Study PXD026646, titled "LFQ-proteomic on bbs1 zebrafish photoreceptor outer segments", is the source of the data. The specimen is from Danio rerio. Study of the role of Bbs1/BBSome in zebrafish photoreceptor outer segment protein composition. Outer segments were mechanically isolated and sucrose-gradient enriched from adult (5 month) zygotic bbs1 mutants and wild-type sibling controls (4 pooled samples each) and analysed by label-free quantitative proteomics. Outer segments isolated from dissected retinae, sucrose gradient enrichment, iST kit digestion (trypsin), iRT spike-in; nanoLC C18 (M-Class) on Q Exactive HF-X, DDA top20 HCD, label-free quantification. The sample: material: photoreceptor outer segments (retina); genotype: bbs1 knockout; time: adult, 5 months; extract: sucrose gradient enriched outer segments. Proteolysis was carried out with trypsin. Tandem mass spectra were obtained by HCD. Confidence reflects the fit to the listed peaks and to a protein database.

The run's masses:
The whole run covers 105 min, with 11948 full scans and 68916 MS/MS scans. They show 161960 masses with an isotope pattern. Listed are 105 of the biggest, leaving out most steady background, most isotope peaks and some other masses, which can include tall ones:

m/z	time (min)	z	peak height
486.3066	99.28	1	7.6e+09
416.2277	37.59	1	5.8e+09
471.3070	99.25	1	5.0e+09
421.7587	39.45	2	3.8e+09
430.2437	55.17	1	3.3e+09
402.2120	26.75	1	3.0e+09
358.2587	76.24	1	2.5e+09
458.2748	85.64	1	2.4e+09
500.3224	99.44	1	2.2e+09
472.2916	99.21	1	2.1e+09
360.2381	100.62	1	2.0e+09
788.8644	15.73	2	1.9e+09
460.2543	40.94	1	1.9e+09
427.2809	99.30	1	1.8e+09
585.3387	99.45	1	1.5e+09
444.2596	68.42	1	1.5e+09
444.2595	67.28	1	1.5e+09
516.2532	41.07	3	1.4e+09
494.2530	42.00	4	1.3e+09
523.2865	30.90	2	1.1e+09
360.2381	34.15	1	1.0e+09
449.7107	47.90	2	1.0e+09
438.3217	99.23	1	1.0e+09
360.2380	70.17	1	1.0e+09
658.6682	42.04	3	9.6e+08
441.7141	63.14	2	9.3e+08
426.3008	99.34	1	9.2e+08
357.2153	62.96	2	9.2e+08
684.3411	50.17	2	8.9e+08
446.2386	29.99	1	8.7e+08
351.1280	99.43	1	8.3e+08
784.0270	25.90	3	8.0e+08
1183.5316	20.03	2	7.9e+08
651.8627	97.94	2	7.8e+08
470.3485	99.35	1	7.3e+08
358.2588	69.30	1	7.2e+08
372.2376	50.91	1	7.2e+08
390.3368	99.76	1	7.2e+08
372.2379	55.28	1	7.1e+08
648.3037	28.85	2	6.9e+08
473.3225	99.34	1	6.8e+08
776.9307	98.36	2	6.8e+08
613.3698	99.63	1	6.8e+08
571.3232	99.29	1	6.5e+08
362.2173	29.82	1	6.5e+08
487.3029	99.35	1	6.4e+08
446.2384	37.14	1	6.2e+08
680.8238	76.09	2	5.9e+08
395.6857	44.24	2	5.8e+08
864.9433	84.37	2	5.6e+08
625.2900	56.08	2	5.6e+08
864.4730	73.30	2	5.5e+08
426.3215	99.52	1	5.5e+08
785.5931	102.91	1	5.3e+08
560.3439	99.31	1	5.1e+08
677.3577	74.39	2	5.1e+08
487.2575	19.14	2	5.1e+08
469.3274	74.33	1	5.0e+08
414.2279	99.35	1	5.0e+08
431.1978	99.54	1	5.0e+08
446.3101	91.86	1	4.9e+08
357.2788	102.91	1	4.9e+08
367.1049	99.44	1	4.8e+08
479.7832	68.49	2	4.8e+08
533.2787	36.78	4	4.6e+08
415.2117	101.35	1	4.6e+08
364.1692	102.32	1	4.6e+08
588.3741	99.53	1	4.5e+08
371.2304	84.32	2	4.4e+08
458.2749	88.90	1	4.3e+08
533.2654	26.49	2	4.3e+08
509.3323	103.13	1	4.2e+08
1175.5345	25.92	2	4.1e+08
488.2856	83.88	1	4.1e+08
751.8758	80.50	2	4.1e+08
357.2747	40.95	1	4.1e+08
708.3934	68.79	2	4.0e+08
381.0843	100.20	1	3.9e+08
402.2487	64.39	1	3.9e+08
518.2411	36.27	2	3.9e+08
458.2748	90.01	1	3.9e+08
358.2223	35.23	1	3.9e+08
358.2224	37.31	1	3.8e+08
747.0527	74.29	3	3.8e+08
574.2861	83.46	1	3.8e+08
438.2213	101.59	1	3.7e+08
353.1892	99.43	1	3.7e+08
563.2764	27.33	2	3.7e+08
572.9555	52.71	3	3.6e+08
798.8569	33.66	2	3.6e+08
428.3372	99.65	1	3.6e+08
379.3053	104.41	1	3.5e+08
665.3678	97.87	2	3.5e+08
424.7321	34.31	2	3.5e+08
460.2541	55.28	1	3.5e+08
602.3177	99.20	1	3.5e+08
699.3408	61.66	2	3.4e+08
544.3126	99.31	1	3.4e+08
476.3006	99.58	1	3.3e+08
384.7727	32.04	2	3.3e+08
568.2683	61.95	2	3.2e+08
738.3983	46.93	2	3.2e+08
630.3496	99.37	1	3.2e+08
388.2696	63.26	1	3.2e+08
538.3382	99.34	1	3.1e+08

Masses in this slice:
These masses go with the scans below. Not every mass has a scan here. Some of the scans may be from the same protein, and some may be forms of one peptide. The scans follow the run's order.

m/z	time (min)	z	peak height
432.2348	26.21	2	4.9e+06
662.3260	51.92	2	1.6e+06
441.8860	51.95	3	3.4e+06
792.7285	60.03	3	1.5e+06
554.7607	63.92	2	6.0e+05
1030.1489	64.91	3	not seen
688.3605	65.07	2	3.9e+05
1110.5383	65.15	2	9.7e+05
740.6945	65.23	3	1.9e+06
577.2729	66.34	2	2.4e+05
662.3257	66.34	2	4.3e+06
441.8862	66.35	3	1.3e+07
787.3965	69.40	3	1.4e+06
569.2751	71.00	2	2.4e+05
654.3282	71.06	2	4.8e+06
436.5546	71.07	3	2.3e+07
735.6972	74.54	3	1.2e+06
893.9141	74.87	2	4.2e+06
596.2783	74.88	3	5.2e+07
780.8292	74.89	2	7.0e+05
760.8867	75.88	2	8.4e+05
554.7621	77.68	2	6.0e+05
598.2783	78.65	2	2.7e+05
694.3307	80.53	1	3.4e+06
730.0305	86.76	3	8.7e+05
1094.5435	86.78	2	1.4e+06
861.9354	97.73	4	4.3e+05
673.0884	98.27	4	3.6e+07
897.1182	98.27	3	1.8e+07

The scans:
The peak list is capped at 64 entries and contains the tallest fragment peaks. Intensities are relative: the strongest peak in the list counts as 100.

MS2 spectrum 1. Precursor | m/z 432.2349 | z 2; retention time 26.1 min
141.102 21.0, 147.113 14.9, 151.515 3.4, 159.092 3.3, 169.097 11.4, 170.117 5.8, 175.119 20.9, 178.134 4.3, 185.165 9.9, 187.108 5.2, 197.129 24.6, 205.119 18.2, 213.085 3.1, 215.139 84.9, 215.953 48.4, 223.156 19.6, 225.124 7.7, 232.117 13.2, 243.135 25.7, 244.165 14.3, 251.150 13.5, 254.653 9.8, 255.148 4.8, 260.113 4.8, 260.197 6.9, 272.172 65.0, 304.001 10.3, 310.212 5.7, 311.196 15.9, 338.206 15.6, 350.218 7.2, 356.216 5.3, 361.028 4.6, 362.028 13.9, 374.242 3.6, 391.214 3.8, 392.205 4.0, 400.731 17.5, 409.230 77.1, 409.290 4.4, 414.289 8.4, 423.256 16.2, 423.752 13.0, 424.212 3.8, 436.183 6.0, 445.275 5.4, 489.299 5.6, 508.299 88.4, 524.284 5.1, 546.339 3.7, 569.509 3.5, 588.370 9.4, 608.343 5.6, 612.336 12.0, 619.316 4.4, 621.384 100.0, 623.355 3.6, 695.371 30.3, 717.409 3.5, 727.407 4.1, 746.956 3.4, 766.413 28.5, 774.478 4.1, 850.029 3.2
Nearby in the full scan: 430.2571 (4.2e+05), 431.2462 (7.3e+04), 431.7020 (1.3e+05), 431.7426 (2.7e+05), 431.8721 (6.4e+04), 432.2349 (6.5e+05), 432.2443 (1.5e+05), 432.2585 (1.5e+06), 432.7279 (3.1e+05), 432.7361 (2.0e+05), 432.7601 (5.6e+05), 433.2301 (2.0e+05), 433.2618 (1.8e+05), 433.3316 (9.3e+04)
Candidates:
1. PASYANIK | probable, 90%
Source protein: Glyceraldehyde-3-phosphate dehydrogenase 2 (gapdh-2, Q5MJ86)
Interpreted peaks: 141.102 a2 | 147.113 y1 | 169.097 b2 | 260.197 y2 | 374.242 y3 | 445.275 y4 | 608.343 y5 | 695.371 y6 | 766.413 y7

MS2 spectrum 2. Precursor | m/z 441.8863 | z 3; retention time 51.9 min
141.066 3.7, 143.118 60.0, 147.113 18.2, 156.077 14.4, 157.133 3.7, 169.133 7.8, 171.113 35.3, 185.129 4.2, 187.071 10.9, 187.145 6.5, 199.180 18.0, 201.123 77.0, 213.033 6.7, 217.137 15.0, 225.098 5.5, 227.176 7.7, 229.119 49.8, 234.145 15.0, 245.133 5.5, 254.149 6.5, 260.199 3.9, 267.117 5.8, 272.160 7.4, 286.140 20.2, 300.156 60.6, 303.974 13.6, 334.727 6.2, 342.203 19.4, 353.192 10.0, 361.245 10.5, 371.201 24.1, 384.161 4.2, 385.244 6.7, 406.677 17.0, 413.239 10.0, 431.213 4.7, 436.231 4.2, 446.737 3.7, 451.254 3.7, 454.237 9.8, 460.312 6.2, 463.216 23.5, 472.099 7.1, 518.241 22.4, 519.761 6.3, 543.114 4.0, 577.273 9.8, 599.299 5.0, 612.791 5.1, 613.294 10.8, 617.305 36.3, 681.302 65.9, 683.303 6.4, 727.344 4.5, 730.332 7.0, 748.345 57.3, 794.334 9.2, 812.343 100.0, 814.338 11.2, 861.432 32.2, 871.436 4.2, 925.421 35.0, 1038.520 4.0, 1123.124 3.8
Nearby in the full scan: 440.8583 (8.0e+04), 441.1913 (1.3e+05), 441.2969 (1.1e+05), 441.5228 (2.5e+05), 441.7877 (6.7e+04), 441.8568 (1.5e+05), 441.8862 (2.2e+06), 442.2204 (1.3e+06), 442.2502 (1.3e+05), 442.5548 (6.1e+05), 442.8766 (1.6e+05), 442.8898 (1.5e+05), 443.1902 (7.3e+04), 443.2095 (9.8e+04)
Candidates:
1. VADLLMYM[Oxidation]HSK | confident, 99%
Source protein: Glyceraldehyde-3-phosphate dehydrogenase 2 (gapdh-2, Q5MJ86)
Interpreted peaks: 143.118 a2 | 147.113 y1 | 171.113 b2 | 187.071 internal-AD | 199.180 internal-LL-28 | 201.123 internal-DL-28 | 217.137 internal-LM-28 | 225.098 internal-HS | 227.176 internal-LL | 229.119 internal-DL | 234.145 y2 | 245.133 internal-LM | 286.140 b3 | 300.156 internal-ADL | 342.203 internal-DLL | 353.192 y3-18 | 371.201 y3 | 406.677 y6^2+ | 413.239 internal-ADLL | 454.237 y4-64 | 463.216 y7^2+ | 518.241 y4 | 519.761 y8^2+ | 577.273 y9^2+ | 612.791 y10^2+ | 617.305 y5-64 | 681.302 y5 | 748.345 y6-64 | 794.334 y6-18 | 812.343 y6 | 861.432 y7-64 | 925.421 y7 | 1038.520 y8

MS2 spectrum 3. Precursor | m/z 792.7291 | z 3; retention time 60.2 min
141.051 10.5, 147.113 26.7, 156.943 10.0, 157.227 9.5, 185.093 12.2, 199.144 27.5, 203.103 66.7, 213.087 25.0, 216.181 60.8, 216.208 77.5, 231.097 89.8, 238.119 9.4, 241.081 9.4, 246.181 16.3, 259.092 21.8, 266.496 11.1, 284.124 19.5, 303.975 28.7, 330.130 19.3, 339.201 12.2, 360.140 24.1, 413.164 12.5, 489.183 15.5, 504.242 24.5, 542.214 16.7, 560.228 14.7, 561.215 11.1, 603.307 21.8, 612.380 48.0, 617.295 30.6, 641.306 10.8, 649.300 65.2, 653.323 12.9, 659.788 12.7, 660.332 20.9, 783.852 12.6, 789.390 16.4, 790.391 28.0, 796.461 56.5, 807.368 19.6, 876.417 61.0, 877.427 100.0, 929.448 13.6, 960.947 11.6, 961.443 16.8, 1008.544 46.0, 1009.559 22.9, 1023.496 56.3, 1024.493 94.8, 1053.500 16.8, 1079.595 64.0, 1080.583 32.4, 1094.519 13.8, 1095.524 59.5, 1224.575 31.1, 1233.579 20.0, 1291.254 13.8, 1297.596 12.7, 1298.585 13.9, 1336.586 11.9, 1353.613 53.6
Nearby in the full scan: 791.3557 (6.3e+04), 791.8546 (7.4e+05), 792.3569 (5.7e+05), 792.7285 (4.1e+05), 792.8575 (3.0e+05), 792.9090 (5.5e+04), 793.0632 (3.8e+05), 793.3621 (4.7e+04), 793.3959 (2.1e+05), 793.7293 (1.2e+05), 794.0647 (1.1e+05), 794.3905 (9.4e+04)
Candidates:
1. RVVVSAPSPDAPM[Oxidation]FVM[Oxidation]GVNQDK | probable, 90%
Source protein: Glyceraldehyde-3-phosphate dehydrogenase 2 (gapdh-2, Q5MJ86)
Interpreted peaks: 147.113 y1 | 284.124 internal-PDA | 504.242 y4 | 603.307 y5 | 612.380 b6 | 649.300 y11^2+ | 653.323 b13-18^2+ | 660.332 y6 | 796.461 b8 | 807.368 y7 | 1008.544 b10 | 1053.500 y9 | 1079.595 b11 | 1297.596 y11
Likely interfering peptide: TEEEAFSWNNEVK (2+, m/z 791.86): 231.097 b2 | 246.181 y2 | 360.140 b3 | 489.183 b4 | 789.390 y6 | 876.417 y7 | 1023.496 y8

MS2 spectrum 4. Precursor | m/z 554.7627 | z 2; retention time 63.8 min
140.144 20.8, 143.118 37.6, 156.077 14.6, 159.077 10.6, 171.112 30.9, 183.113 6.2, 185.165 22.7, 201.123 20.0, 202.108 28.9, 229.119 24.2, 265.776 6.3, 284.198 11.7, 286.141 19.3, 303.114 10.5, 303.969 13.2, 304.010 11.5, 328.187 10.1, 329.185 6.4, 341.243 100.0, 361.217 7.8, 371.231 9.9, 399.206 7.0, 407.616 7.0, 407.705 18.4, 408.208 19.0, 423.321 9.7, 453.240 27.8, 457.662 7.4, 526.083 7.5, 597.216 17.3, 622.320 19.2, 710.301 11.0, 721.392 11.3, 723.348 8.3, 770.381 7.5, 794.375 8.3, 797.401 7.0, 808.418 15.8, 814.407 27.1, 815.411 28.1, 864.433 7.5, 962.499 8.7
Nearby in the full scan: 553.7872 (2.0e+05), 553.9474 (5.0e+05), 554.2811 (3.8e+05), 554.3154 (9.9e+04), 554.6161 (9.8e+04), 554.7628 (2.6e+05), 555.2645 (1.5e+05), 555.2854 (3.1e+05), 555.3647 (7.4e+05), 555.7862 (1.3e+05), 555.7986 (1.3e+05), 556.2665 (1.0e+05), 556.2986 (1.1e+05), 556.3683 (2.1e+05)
Relative to scan 2, the neutral mass is about 215.13 Da lighter. Recurring here: that scan's b2 and b3. Moved by the same mass: scan 2's y3 to 156.077 (y1 here), y4 to 303.114 (y2 here), y6 to 597.216 (y4 here), y7 to 710.301 (y5 here).
Candidates:
1. VADLLMYM[Oxidation]H | probable, 95%
Source protein: Glyceraldehyde-3-phosphate dehydrogenase 2 (gapdh-2, Q5MJ86)
Interpreted peaks: 143.118 a2 | 156.077 y1 | 171.112 b2 | 286.141 b3 | 303.114 y2 | 597.216 y4 | 710.301 y5

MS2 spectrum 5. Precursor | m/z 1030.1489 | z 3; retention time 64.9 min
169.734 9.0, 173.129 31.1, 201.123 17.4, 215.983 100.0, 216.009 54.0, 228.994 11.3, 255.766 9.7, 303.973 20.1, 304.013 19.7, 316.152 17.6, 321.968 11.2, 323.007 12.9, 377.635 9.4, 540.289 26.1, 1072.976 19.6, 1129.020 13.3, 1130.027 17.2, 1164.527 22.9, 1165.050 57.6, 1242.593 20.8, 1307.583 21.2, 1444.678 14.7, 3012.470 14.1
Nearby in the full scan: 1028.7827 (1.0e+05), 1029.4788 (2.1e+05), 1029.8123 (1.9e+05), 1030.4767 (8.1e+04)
Candidates:
1. SLDSAEGVALAEEQSENNSSNSDIVHVER selected as M+2 | possible, 60%
Source protein: Bcl-2-like protein 13 isoform X1 (bcl2l13, A0AC58HTL8), if the peptide is right
Interpreted peaks: 173.129 a2 | 201.123 b2 | 316.152 b3 | 540.289 y4 | 1129.020 y20^2+ | 1164.527 y21^2+ | 1242.593 y11

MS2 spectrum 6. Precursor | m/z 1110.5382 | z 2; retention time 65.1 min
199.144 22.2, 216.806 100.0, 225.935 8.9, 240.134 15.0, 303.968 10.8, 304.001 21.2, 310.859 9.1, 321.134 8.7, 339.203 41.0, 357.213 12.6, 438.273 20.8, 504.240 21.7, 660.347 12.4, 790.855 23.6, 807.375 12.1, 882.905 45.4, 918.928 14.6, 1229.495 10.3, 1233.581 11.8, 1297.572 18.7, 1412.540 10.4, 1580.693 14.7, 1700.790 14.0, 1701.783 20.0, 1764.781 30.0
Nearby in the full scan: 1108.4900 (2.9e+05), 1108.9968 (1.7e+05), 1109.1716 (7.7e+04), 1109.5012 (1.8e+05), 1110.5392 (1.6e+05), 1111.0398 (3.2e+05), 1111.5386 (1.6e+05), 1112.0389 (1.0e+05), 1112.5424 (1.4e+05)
Against scan 3, the neutral mass is about 156.10 Da lighter. Shared peaks include scan 3's y4, y7 and y11.
Candidates:
1. VVVSAPSPDAPM[Oxidation]FVM[Oxidation]GVNQDK | probable, 90%
Source protein: Glyceraldehyde-3-phosphate dehydrogenase 2 (gapdh-2, Q5MJ86)
Interpreted peaks: 199.144 b2 | 357.213 internal-VVSA | 438.273 b5-18 | 504.240 y4 | 790.855 y14^2+ | 807.375 y7 | 882.905 y16^2+ | 1233.581 y11-64 | 1297.572 y11 | 1580.693 y14 | 1700.790 y16-64 | 1701.783 y16-64 iso1 | 1764.781 y16

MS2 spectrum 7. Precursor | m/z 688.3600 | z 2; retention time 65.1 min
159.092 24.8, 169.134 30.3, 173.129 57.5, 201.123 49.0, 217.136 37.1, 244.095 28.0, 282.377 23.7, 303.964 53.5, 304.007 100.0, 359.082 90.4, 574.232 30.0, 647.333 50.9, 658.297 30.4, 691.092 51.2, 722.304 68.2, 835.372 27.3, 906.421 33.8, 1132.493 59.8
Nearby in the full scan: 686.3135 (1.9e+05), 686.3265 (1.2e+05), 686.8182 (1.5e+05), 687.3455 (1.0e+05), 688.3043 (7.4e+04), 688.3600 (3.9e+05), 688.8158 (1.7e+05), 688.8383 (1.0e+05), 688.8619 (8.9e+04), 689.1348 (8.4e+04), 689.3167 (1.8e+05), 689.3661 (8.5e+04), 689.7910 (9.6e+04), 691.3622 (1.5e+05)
Candidates:
1. TVLGVALPEDSM[Oxidation]K | probable, 90%
Source protein: Placental syntaxin 4A (stx4, Q7ZV18)
Interpreted peaks: 173.129 a2 | 201.123 b2 | 722.304 y6 | 835.372 y7 | 906.421 y8

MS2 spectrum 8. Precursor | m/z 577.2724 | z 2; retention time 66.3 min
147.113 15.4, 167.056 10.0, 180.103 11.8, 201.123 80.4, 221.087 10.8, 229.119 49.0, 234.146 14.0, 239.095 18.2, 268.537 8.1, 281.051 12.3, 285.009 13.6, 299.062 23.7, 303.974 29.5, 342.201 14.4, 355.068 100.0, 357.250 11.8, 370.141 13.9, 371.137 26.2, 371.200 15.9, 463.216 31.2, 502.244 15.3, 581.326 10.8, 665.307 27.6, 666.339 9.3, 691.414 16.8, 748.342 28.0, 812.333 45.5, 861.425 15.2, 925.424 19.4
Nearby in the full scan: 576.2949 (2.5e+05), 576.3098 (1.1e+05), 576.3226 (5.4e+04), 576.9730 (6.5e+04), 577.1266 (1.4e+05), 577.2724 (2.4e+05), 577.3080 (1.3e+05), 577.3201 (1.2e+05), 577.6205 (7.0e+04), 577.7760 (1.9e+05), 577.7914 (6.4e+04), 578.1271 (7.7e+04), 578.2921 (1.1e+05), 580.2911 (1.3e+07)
Compared with scan 2, this peptide measures about 170.11 Da lighter. Shared peaks include scan 2's y1, y2, y3, y6, y7 and y7^2+.
Candidates:
1. DLLM[Oxidation]YMHSK | confident, 99%
Source protein: Glyceraldehyde-3-phosphate dehydrogenase 2 (gapdh-2, Q5MJ86)
Interpreted peaks: 147.113 y1 | 201.123 a2 | 229.119 b2 | 234.146 y2 | 342.201 b3 | 371.200 y3 | 463.216 y7^2+ | 502.244 y4 | 665.307 y5 | 748.342 y6-64 | 812.333 y6 | 861.425 y7-64 | 925.424 y7

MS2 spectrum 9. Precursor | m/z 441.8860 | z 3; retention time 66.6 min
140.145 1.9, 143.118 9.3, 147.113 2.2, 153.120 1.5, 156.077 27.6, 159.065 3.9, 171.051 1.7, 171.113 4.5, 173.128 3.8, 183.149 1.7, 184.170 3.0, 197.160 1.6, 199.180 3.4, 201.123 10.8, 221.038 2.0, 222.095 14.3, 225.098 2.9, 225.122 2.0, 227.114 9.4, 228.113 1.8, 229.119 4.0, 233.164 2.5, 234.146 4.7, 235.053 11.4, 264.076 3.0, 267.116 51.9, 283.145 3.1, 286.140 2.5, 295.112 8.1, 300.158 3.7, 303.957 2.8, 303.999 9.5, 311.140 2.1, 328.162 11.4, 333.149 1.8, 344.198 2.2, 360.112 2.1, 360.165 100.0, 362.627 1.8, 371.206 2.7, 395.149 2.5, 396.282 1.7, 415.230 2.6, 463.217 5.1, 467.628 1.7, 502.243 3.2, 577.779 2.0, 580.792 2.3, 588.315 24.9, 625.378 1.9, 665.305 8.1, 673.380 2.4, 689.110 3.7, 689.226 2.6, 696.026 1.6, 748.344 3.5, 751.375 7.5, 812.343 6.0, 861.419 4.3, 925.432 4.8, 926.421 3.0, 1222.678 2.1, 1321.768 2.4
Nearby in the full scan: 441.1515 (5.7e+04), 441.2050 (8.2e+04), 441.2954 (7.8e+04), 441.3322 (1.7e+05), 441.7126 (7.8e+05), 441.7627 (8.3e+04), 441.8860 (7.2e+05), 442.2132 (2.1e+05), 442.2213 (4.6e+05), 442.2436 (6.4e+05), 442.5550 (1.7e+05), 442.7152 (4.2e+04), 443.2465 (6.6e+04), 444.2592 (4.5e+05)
The same precursor as scan 2, but 15 min later. A modification may sit on another residue here, which would move the fragments between the two sites. Recurring here: that scan's b2, b3, y1, y2, y3, y6, y7 and y7^2+.
Candidates:
1. VADLLM[Oxidation]YMHSK | probable, 90%
Source protein: Glyceraldehyde-3-phosphate dehydrogenase 2 (gapdh-2, Q5MJ86)
Interpreted peaks: 143.118 a2 | 147.113 y1 | 171.113 b2 | 234.146 y2 | 286.140 b3 | 371.206 y3 | 463.217 y7^2+ | 502.243 y4 | 665.305 y5 | 748.344 y6-64 | 812.343 y6 | 925.432 y7

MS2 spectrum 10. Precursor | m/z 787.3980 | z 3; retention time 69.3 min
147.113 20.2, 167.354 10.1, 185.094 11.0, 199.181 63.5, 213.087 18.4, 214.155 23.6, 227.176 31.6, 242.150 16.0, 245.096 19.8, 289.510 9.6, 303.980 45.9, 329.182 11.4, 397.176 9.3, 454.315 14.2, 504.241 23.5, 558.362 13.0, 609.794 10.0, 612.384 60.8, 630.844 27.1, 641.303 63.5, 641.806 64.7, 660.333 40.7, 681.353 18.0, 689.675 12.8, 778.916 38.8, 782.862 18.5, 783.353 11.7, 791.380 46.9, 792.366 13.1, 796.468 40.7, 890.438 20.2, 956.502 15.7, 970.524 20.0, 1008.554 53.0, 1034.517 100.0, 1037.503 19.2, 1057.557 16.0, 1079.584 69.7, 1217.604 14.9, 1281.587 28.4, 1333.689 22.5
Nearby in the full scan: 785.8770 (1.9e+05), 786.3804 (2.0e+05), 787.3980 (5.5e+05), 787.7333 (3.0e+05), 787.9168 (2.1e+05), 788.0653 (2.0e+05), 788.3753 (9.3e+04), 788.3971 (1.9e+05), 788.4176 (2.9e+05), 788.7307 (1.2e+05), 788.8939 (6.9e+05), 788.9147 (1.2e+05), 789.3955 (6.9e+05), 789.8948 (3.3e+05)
Compared with scan 3, this peptide measures about 15.99 Da lighter. The peaks in common include scan 3's b6, b8, b10, b11, y1, y4 and y6. Shifted by that mass, divided by the ion's charge: that scan's y7 to 791.380, y9 to 1037.503, y11 to 1281.587, y11^2+ to 641.303.
Candidates:
1. RVVVSAPSPDAPM[Oxidation]FVMGVNQDK | confident, 99%
Source protein: Glyceraldehyde-3-phosphate dehydrogenase 2 (gapdh-2, Q5MJ86)
Interpreted peaks: 147.113 y1 | 185.094 internal-PS | 213.087 internal-PD | 245.096 internal-PM[Oxidation] | 454.315 b4 | 504.241 y4 | 612.384 b6 | 641.303 y11^2+ | 641.806 y11^2+ iso1 | 660.333 y6 | 782.862 y14^2+ | 791.380 y7 | 796.468 b8 | 890.438 y8 | 1008.554 b10 | 1037.503 y9 | 1079.584 b11 | 1217.604 y11-64 | 1281.587 y11

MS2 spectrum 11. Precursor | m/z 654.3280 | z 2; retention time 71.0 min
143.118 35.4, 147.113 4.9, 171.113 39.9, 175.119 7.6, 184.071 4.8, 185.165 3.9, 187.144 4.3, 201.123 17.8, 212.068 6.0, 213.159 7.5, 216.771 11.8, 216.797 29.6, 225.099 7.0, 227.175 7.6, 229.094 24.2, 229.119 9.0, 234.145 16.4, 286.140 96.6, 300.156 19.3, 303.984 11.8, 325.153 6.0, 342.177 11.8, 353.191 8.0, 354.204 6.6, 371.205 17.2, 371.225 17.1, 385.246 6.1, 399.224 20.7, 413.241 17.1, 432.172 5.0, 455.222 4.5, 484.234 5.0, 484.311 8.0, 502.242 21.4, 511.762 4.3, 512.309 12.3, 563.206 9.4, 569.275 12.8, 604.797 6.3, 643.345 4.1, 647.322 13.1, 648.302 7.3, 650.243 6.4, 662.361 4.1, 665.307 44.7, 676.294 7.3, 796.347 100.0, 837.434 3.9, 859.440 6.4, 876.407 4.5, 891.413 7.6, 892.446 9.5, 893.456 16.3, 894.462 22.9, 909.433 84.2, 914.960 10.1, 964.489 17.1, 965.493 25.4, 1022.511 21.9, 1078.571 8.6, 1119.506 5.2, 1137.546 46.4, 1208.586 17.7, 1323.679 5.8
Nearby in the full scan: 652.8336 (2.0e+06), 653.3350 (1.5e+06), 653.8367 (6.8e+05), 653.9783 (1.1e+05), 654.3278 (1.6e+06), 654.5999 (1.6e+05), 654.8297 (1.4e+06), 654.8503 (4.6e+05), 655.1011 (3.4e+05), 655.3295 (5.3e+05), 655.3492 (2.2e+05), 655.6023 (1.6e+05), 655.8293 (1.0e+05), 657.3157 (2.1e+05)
Relative to scan 9, this peptide measures about 15.99 Da lighter. The peaks in common include scan 9's b2, b3, y1, y2, y3, y4 and y5. Moved by the same mass, divided by the ion's charge: that scan's y6 to 796.347, y7 to 909.433, y7^2+ to 455.222.
Candidates:
1. VADLLMYMHSK | confident, 99%
Source protein: Glyceraldehyde-3-phosphate dehydrogenase 2 (gapdh-2, Q5MJ86)
Interpreted peaks: 143.118 a2 | 147.113 y1 | 171.113 b2 | 201.123 internal-DL-28 | 225.099 internal-HS | 227.175 internal-LL | 229.119 internal-DL | 234.145 y2 | 286.140 b3 | 300.156 internal-ADL | 353.191 y3-18 | 371.205 y3 | 399.224 b4 | 413.241 internal-ADLL | 432.172 internal-YMH | 455.222 y7^2+ | 484.234 y4-18 | 484.311 a5 | 502.242 y4 | 511.762 y8^2+ | 512.309 b5 | 569.275 y9^2+ | 604.797 y10^2+ | 643.345 b6 | 665.307 y5 | 796.347 y6 | 891.413 y7-18 | 909.433 y7 | 1022.511 y8 | 1137.546 y9 | 1208.586 y10

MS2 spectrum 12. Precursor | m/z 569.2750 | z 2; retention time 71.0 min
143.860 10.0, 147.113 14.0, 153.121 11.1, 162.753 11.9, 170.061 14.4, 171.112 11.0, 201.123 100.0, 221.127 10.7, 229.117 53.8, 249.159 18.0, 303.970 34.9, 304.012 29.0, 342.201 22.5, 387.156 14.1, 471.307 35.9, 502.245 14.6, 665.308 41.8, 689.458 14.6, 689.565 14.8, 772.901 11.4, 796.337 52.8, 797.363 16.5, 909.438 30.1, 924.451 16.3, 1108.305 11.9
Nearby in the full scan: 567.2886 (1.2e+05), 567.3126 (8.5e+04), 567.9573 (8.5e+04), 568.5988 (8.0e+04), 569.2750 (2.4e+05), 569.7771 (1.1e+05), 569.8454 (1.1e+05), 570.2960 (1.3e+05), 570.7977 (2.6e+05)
Relative to scan 8, this peptide measures about 15.99 Da lighter. Recurring here: that scan's b2, b3, y1, y4 and y5. Shifted by that mass: that scan's y6 to 796.337, y7 to 909.438.
Candidates:
1. DLLMYMHSK | confident, 99%
Source protein: Glyceraldehyde-3-phosphate dehydrogenase 2 (gapdh-2, Q5MJ86)
Interpreted peaks: 147.113 y1 | 201.123 a2 | 229.117 b2 | 342.201 b3 | 502.245 y4 | 665.308 y5 | 796.337 y6 | 909.438 y7

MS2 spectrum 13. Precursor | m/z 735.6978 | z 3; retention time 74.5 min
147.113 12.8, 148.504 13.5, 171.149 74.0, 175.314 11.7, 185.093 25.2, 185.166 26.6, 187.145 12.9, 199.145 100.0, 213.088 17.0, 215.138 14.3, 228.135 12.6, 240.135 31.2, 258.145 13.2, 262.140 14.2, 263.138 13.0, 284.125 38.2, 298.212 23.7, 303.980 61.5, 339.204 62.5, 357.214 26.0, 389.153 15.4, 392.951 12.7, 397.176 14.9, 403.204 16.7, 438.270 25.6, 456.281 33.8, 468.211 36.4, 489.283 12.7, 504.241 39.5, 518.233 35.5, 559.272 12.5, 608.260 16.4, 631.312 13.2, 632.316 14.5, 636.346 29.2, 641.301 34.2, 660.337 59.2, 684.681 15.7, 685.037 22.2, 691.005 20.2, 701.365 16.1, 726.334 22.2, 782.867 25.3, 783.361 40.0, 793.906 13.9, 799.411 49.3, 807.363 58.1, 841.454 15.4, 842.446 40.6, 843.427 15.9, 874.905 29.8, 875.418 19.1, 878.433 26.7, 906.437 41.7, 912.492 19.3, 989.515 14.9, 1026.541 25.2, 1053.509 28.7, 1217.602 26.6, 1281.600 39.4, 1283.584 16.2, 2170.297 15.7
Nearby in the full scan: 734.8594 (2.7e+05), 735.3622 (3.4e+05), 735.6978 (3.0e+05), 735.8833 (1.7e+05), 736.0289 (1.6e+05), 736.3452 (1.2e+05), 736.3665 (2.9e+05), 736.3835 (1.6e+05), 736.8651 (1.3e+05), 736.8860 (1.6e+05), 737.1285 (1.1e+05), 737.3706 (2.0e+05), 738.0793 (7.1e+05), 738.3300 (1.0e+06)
Candidates:
1. VVVSAPSPDAPMFVM[Oxidation]GVNQDK selected as M+1 | confident, 99%
Source protein: Glyceraldehyde-3-phosphate dehydrogenase 2 (gapdh-2, Q5MJ86)
Interpreted peaks: 147.113 y1 | 171.149 a2 | 199.145 b2 | 240.135 internal-VSA-18 | 258.145 internal-VSA | 262.140 y2 | 284.125 internal-PDA | 298.212 b3 | 357.214 internal-VVSA | 397.176 internal-PSPD | 403.204 internal-VM[Oxidation]GV | 438.270 b5-18 | 456.281 b5 | 468.211 internal-PSPDA | 504.241 y4 | 641.301 y11^2+ | 660.337 y6 | 782.867 y14^2+ | 807.363 y7 | 874.905 y16^2+ | 906.437 y8 | 1053.509 y9 | 1217.602 y11-64 | 1281.600 y11

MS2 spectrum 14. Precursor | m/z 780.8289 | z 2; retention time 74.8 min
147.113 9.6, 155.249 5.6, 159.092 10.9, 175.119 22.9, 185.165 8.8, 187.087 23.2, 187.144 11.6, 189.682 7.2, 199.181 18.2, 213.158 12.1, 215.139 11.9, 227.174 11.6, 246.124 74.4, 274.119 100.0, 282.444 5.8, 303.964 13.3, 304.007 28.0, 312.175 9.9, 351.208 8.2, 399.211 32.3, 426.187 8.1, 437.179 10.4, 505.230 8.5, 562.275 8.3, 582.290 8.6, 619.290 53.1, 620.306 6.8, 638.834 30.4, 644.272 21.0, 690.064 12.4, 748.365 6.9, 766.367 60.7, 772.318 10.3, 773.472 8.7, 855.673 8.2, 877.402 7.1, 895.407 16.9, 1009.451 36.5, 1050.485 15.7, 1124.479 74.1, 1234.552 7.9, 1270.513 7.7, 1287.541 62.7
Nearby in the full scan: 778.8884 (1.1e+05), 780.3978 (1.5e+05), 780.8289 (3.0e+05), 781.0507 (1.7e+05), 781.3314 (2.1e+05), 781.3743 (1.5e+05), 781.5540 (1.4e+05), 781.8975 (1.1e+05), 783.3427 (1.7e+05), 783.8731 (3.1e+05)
Candidates:
1. SWYDNEFGYSHR | confident, 99%
Source protein: Glyceraldehyde-3-phosphate dehydrogenase 2 (gapdh-2, Q5MJ86)
Interpreted peaks: 159.092 imm. W | 175.119 y1 | 246.124 a2 | 274.119 b2 | 312.175 y2 | 399.211 y3 | 437.179 b3 | 505.230 y8^2+ | 562.275 y4 | 619.290 y5 | 644.272 y10^2+ | 748.365 y6-18 | 766.367 y6 | 772.318 p-17^2+ | 877.402 y7-18 | 895.407 y7 | 1009.451 y8 | 1124.479 y9 | 1270.513 y10-17 | 1287.541 y10

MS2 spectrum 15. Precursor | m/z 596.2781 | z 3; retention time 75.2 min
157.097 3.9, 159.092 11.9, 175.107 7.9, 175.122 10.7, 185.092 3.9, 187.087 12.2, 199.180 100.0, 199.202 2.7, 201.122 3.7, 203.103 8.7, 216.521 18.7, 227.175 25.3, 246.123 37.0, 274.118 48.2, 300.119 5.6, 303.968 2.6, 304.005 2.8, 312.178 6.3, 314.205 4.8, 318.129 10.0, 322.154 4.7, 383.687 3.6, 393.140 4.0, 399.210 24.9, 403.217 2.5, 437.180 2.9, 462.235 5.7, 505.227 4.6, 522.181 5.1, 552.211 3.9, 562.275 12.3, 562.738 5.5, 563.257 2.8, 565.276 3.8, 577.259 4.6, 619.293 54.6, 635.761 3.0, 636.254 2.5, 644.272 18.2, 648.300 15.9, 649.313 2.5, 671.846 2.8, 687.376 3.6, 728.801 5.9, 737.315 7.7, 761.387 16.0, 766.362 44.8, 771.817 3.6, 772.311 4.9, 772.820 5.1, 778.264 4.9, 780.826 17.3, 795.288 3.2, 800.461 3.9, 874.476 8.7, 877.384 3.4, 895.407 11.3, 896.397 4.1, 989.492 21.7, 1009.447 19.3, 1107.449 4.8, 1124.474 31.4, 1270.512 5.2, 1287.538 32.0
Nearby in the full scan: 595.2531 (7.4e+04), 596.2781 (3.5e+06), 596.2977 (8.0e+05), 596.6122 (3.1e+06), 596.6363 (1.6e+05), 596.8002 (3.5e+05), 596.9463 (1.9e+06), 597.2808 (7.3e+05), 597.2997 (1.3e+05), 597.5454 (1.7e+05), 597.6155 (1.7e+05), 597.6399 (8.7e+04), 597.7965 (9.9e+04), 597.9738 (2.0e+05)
Compared with scan 14, this peptide measures about 226.17 Da heavier. The two peak together, so the shorter may have broken off the longer in the ion source. The peaks in common include scan 14's y5, y6, y7, y8, y8^2+, y9, y10 and y10^2+.
Candidates:
1. LISWYDNEFGYSHR | confident, 99%
Source protein: Glyceraldehyde-3-phosphate dehydrogenase 2 (gapdh-2, Q5MJ86)
Interpreted peaks: 159.092 imm. W | 199.180 a2 | 201.122 internal-IS | 227.175 b2 | 246.123 internal-SW-28 | 274.118 internal-SW | 312.178 y2 | 314.205 b3 | 383.687 y6^2+ | 393.140 internal-YDN | 399.210 y3 | 437.180 internal-SWY | 505.227 y8^2+ | 522.181 internal-YDNE | 552.211 internal-SWYD | 562.275 y4 | 562.738 y9^2+ | 619.293 y5 | 635.761 y10-17^2+ | 644.272 y10^2+ | 728.801 y11-17^2+ | 737.315 y11^2+ | 766.362 y6 | 771.817 y12-18^2+ | 772.311 y12-17^2+ | 780.826 y12^2+ | 895.407 y7 | 1009.447 y8 | 1107.449 y9-17 | 1124.474 y9 | 1270.512 y10-17 | 1287.538 y10

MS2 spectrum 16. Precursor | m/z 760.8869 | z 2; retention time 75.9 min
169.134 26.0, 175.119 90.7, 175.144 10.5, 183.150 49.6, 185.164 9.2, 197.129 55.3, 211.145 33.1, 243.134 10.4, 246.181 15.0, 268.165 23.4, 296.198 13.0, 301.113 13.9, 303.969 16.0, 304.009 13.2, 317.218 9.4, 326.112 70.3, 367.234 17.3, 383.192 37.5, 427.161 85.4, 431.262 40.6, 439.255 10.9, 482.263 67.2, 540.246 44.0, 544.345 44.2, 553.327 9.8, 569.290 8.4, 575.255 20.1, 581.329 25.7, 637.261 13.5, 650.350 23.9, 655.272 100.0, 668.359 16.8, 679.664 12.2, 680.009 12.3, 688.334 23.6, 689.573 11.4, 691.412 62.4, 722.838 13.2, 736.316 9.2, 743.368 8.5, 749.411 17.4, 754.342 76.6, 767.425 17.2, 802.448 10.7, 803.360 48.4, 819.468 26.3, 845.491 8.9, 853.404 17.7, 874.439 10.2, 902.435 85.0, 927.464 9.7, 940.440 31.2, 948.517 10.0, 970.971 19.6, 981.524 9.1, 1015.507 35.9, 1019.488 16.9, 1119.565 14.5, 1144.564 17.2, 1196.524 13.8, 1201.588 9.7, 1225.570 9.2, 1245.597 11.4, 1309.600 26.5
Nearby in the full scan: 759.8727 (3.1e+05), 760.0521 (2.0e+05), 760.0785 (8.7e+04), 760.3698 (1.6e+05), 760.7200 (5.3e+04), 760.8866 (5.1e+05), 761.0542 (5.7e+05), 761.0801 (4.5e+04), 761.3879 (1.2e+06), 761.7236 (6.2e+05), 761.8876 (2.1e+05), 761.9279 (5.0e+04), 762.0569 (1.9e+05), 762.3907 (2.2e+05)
Candidates:
1. VPVADVSVVDLTC[Trioxidation]R | likely, 80%
2. PVVADVSVVDLTC[Trioxidation]R | unlikely, 10%
These differ by one swap of neighbours.
Source protein: Glyceraldehyde-3-phosphate dehydrogenase 2 (gapdh-2, Q5MJ86), if the peptide is right
Interpreted peaks (top candidate): 169.134 a2 | 175.119 y1 | 197.129 b2 | 268.165 internal-PVA | 296.198 b3 | 326.112 y2 | 367.234 b4 | 383.192 internal-PVAD | 427.161 y3 | 482.263 b5 | 540.246 y4 | 569.290 internal-PVADVS | 581.329 b6 | 637.261 y5-18 | 650.350 b7-18 | 655.272 y5 | 668.359 b7 | 749.411 b8-18 | 754.342 y6 | 767.425 b8 | 853.404 y7 | 940.440 y8 | 981.524 b10 | 1225.570 y11

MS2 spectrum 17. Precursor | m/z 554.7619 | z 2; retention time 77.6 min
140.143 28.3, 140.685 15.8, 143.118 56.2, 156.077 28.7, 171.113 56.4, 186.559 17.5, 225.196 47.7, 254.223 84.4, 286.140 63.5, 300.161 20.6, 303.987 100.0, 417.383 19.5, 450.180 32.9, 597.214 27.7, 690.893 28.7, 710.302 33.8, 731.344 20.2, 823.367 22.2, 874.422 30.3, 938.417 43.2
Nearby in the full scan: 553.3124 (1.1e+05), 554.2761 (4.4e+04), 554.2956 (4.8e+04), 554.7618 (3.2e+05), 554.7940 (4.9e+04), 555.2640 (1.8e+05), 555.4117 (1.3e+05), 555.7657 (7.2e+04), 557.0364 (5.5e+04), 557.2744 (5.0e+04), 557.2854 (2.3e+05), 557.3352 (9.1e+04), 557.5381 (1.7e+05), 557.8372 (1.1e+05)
Same precursor as scan 4, but 14 min later. A modification may sit on another residue here, which would move the fragments between the two sites. The peaks in common include scan 4's b2, b3, y1, y4 and y5.
Candidates:
1. VADLLM[Oxidation]YMH | probable, 90%
2. VADLLMYM[Oxidation]H | unlikely, 5%
Same sequence; the site is what is uncertain.
Source protein: Glyceraldehyde-3-phosphate dehydrogenase 2 (gapdh-2, Q5MJ86)
Interpreted peaks (top candidate): 143.118 a2 | 156.077 y1 | 171.113 b2 | 286.140 b3 | 450.180 y3 | 597.214 y4 | 710.302 y5 | 938.417 y7

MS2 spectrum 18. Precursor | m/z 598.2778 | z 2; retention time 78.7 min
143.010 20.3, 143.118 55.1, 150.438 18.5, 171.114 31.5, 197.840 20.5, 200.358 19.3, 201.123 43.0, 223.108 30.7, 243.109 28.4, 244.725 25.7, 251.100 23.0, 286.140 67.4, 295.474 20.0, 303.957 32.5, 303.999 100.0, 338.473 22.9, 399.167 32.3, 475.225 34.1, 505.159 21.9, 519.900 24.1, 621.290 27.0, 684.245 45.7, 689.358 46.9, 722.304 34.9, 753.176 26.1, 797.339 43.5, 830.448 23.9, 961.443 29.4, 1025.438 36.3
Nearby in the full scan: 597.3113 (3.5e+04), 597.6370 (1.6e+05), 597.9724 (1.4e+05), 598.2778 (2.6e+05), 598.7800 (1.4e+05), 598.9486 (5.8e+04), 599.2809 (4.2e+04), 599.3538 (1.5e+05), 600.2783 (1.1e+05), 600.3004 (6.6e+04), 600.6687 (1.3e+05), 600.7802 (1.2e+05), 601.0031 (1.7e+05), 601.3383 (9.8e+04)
Relative to scan 4, this peptide measures about 87.03 Da heavier. Recurring here: scan 4's b2 and b3. Shifted by that mass: that scan's y1 to 243.109 (y2 here), y4 to 684.245 (y5 here), y5 to 797.339 (y6 here).
Candidates:
1. VADLLM[Oxidation]YMHS | possible, 55%
2. VADLLMYM[Oxidation]HS | possible, 45%
Same sequence; the site is what is uncertain.
Source protein: Glyceraldehyde-3-phosphate dehydrogenase 2 (gapdh-2, Q5MJ86)
Interpreted peaks (top candidate): 143.118 a2 | 171.114 b2 | 243.109 y2 | 286.140 b3 | 399.167 y6^2+ | 684.245 y5 | 797.339 y6 | 961.443 y8-64 | 1025.438 y8

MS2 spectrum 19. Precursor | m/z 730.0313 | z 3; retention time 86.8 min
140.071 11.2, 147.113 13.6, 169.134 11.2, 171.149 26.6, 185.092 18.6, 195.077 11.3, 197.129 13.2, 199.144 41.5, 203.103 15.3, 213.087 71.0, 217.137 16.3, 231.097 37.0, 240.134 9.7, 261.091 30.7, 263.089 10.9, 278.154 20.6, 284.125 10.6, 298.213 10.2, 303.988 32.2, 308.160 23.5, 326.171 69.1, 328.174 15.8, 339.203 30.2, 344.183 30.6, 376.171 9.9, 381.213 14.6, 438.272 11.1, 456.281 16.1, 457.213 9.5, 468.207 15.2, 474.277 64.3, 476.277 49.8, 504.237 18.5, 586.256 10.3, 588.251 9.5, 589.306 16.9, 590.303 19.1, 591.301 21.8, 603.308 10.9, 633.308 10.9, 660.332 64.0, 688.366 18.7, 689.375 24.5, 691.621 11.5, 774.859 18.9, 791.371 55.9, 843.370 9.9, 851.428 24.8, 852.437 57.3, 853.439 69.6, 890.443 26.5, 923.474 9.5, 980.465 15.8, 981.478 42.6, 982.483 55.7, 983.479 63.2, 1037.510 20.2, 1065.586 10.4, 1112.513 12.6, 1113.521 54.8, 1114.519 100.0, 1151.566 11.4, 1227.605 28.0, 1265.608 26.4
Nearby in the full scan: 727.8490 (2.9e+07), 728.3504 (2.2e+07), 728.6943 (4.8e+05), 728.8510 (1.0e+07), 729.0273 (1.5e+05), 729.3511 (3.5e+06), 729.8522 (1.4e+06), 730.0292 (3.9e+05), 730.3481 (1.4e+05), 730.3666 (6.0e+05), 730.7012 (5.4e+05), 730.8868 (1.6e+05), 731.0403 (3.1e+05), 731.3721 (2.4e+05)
Compared with scan 6, this peptide measures about 31.99 Da lighter. Recurring here: scan 6's b2 and y4. Shifted by that mass, divided by the ion's charge: scan 6's y11 to 1265.608, y14^2+ to 774.859.
Candidates:
1. VVVSAPSPDAPMFVMGVNQDK | confident, 99%
Source protein: Glyceraldehyde-3-phosphate dehydrogenase 2 (gapdh-2, Q5MJ86)
Interpreted peaks: 147.113 y1 | 171.149 a2 | 199.144 b2 | 284.125 internal-PDA | 298.213 b3 | 376.171 internal-PMF | 438.272 b5-18 | 456.281 b5 | 468.207 internal-PSPDA | 504.237 y4 | 603.308 y5 | 633.308 y11^2+ | 660.332 y6 | 774.859 y14^2+ | 791.371 y7 | 852.437 b9 | 890.443 y8 | 923.474 b10 | 1037.510 y9 | 1151.566 b12 | 1265.608 y11

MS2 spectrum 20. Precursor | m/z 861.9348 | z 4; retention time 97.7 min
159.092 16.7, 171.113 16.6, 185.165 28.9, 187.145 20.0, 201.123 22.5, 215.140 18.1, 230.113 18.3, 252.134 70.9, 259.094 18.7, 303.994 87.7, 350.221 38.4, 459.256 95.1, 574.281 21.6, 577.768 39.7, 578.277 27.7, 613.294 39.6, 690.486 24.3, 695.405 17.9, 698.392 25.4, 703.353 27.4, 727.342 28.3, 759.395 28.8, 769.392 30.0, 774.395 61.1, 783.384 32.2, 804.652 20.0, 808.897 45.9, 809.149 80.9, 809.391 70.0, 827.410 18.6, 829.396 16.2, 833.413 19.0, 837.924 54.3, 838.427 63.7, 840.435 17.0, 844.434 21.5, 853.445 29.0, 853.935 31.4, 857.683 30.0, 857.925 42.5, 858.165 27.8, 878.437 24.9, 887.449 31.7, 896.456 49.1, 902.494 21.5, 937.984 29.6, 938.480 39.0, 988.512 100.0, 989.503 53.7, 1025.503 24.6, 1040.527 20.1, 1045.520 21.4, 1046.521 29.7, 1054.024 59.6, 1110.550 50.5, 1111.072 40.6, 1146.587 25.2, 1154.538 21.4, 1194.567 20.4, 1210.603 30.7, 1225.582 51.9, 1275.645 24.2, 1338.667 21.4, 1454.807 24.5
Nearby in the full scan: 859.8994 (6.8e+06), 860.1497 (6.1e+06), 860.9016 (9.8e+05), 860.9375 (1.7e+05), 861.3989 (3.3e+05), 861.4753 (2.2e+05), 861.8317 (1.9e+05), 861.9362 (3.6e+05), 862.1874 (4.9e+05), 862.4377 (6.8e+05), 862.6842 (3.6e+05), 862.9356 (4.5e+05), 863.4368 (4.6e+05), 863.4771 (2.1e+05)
Candidates:
1. VIHDNFGIEEALMTTVHAYTATQKTVDGPSAK | confident, 99%
Source protein: Glyceraldehyde-3-phosphate dehydrogenase 2 (gapdh-2, Q5MJ86)
Interpreted peaks: 171.113 internal-GI | 185.165 a2 | 201.123 y2-17 | 230.113 internal-TQ | 259.094 internal-EE | 350.221 b3 | 459.256 y5 | 574.281 y6 | 577.768 b10^2+ | 613.294 b11^2+ | 769.392 y15^2+ | 774.395 y8 | 783.384 b7 | 808.897 y30^4+ | 809.149 y30^4+ iso1 | 827.410 b15-18^2+ | 829.396 y16-17^2+ | 837.924 y16^2+ | 838.427 y16^2+ iso1 | 857.683 p-17^4+ | 878.437 b8-18 | 887.449 y17^2+ | 896.456 b8 | 902.494 y9 | 937.984 y18^2+ | 938.480 y18^2+ iso1 | 988.512 y19^2+ | 1025.503 b9 | 1045.520 y20-17^2+ | 1054.024 y20^2+ | 1110.550 y21^2+ | 1154.538 b10 | 1210.603 y23^2+ | 1225.582 b11 | 1338.667 b12

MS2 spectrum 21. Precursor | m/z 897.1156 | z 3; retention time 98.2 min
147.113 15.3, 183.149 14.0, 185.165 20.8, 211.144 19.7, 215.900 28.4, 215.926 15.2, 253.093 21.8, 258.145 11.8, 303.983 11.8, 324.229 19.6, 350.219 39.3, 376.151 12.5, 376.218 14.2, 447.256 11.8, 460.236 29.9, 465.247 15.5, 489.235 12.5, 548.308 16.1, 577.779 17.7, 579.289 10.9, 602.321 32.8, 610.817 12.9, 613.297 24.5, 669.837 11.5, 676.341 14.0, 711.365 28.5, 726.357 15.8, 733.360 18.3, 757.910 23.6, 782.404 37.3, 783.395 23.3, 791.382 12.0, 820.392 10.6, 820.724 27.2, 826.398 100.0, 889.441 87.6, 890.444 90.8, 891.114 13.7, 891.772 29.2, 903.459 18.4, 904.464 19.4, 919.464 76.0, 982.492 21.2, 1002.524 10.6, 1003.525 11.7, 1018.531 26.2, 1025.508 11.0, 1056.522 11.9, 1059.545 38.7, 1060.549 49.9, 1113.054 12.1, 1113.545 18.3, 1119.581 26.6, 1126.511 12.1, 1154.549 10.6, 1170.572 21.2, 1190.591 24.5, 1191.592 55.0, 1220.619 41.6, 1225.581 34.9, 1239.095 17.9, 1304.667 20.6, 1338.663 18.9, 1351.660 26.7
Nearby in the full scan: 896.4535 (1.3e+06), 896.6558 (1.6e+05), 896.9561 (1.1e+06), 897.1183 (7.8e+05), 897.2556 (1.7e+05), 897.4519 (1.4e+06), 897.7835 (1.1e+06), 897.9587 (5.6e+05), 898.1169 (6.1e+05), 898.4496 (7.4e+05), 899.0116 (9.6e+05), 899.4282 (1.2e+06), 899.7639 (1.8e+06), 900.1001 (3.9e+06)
Relative to scan 20, this peptide measures about 755.39 Da lighter. Shared peaks include scan 20's b3, b9, b10, b10^2+, b11, b11^2+ and b12. Moved by the same mass, divided by the ion's charge: that scan's y9 to 147.113 (y1 here), y16^2+ to 460.236 (y8^2+ here), y19^2+ to 610.817 (y11^2+ here), y20^2+ to 676.341 (y12^2+ here).
Candidates:
1. VIHDNFGIEEALMTTVHAYTATQK | confident, 99%
Source protein: Glyceraldehyde-3-phosphate dehydrogenase 2 (gapdh-2, Q5MJ86)
Interpreted peaks: 147.113 y1 | 185.165 a2 | 253.093 internal-HD | 258.145 y2-17 | 350.219 b3 | 376.218 y3 | 447.256 y4 | 460.236 y8^2+ | 465.247 b4 | 548.308 y5 | 577.779 b10^2+ | 579.289 b5 | 610.817 y11^2+ | 613.297 b11^2+ | 669.837 b12^2+ | 676.341 y12^2+ | 711.365 y6 | 726.357 b6 | 782.404 y7 | 826.398 y22^3+ | 891.114 p-18^3+ | 919.464 y8 | 982.492 y18^2+ | 1018.531 y9 | 1025.508 b9 | 1113.054 y20^2+ | 1113.545 b20-17^2+ | 1119.581 y10 | 1154.549 b10 | 1170.572 y21^2+ | 1220.619 y11 | 1225.581 b11 | 1239.095 y22^2+ | 1338.663 b12 | 1351.660 y12

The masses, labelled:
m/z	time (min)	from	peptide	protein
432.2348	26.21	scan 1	PASYANIK	gapdh-2
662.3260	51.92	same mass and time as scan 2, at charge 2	VADLLMYM[Oxidation]HSK	gapdh-2
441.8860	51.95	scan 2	VADLLMYM[Oxidation]HSK	gapdh-2
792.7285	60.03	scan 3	RVVVSAPSPDAPM[Oxidation]FVM[Oxidation]GVNQDK	gapdh-2
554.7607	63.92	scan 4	VADLLMYM[Oxidation]H	gapdh-2
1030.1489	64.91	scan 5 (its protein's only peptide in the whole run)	SLDSAEGVALAEEQSENNSSNSDIVHVER selected as M+2 (uncertain)	bcl2l13, if the peptide is right (rests on one peptide)
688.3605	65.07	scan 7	TVLGVALPEDSM[Oxidation]K	stx4
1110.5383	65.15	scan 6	VVVSAPSPDAPM[Oxidation]FVM[Oxidation]GVNQDK	gapdh-2
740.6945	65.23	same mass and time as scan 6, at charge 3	VVVSAPSPDAPM[Oxidation]FVM[Oxidation]GVNQDK	gapdh-2
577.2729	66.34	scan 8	DLLM[Oxidation]YMHSK	gapdh-2
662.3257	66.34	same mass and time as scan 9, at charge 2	VADLLM[Oxidation]YMHSK	gapdh-2
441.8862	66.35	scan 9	VADLLM[Oxidation]YMHSK	gapdh-2
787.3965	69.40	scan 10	RVVVSAPSPDAPM[Oxidation]FVMGVNQDK	gapdh-2
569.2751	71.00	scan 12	DLLMYMHSK	gapdh-2
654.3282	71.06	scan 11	VADLLMYMHSK	gapdh-2
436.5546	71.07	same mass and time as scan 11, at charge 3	VADLLMYMHSK	gapdh-2
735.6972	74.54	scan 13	VVVSAPSPDAPMFVM[Oxidation]GVNQDK selected as M+1	gapdh-2
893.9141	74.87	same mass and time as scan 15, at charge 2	LISWYDNEFGYSHR	gapdh-2
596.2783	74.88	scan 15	LISWYDNEFGYSHR	gapdh-2
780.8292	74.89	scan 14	SWYDNEFGYSHR	gapdh-2
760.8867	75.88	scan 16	VPVADVSVVDLTC[Trioxidation]R (uncertain)	gapdh-2, if the peptide is right
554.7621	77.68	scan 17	VADLLM[Oxidation]YMH (site uncertain)	gapdh-2
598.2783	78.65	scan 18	VADLLM[Oxidation]YMHS (site uncertain)	gapdh-2
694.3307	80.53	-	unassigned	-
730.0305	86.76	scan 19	VVVSAPSPDAPMFVMGVNQDK	gapdh-2
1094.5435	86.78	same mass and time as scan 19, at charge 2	VVVSAPSPDAPMFVMGVNQDK	gapdh-2
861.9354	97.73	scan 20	VIHDNFGIEEALMTTVHAYTATQKTVDGPSAK	gapdh-2
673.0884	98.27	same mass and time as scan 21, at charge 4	VIHDNFGIEEALMTTVHAYTATQK	gapdh-2
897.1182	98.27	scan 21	VIHDNFGIEEALMTTVHAYTATQK	gapdh-2

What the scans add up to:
- Scans 1, 2, 3, 4, 6, 8, 9, 10, 11, 12, 13, 14, 15, 17, 18, 19, 20 and 21: 11 peptides of Glyceraldehyde-3-phosphate dehydrogenase 2 (gapdh-2, Q5MJ86). These scans cover residues 117-138, 163-194, 252-259 and 310-334 of its 335 residues. Scan 16 may belong here too.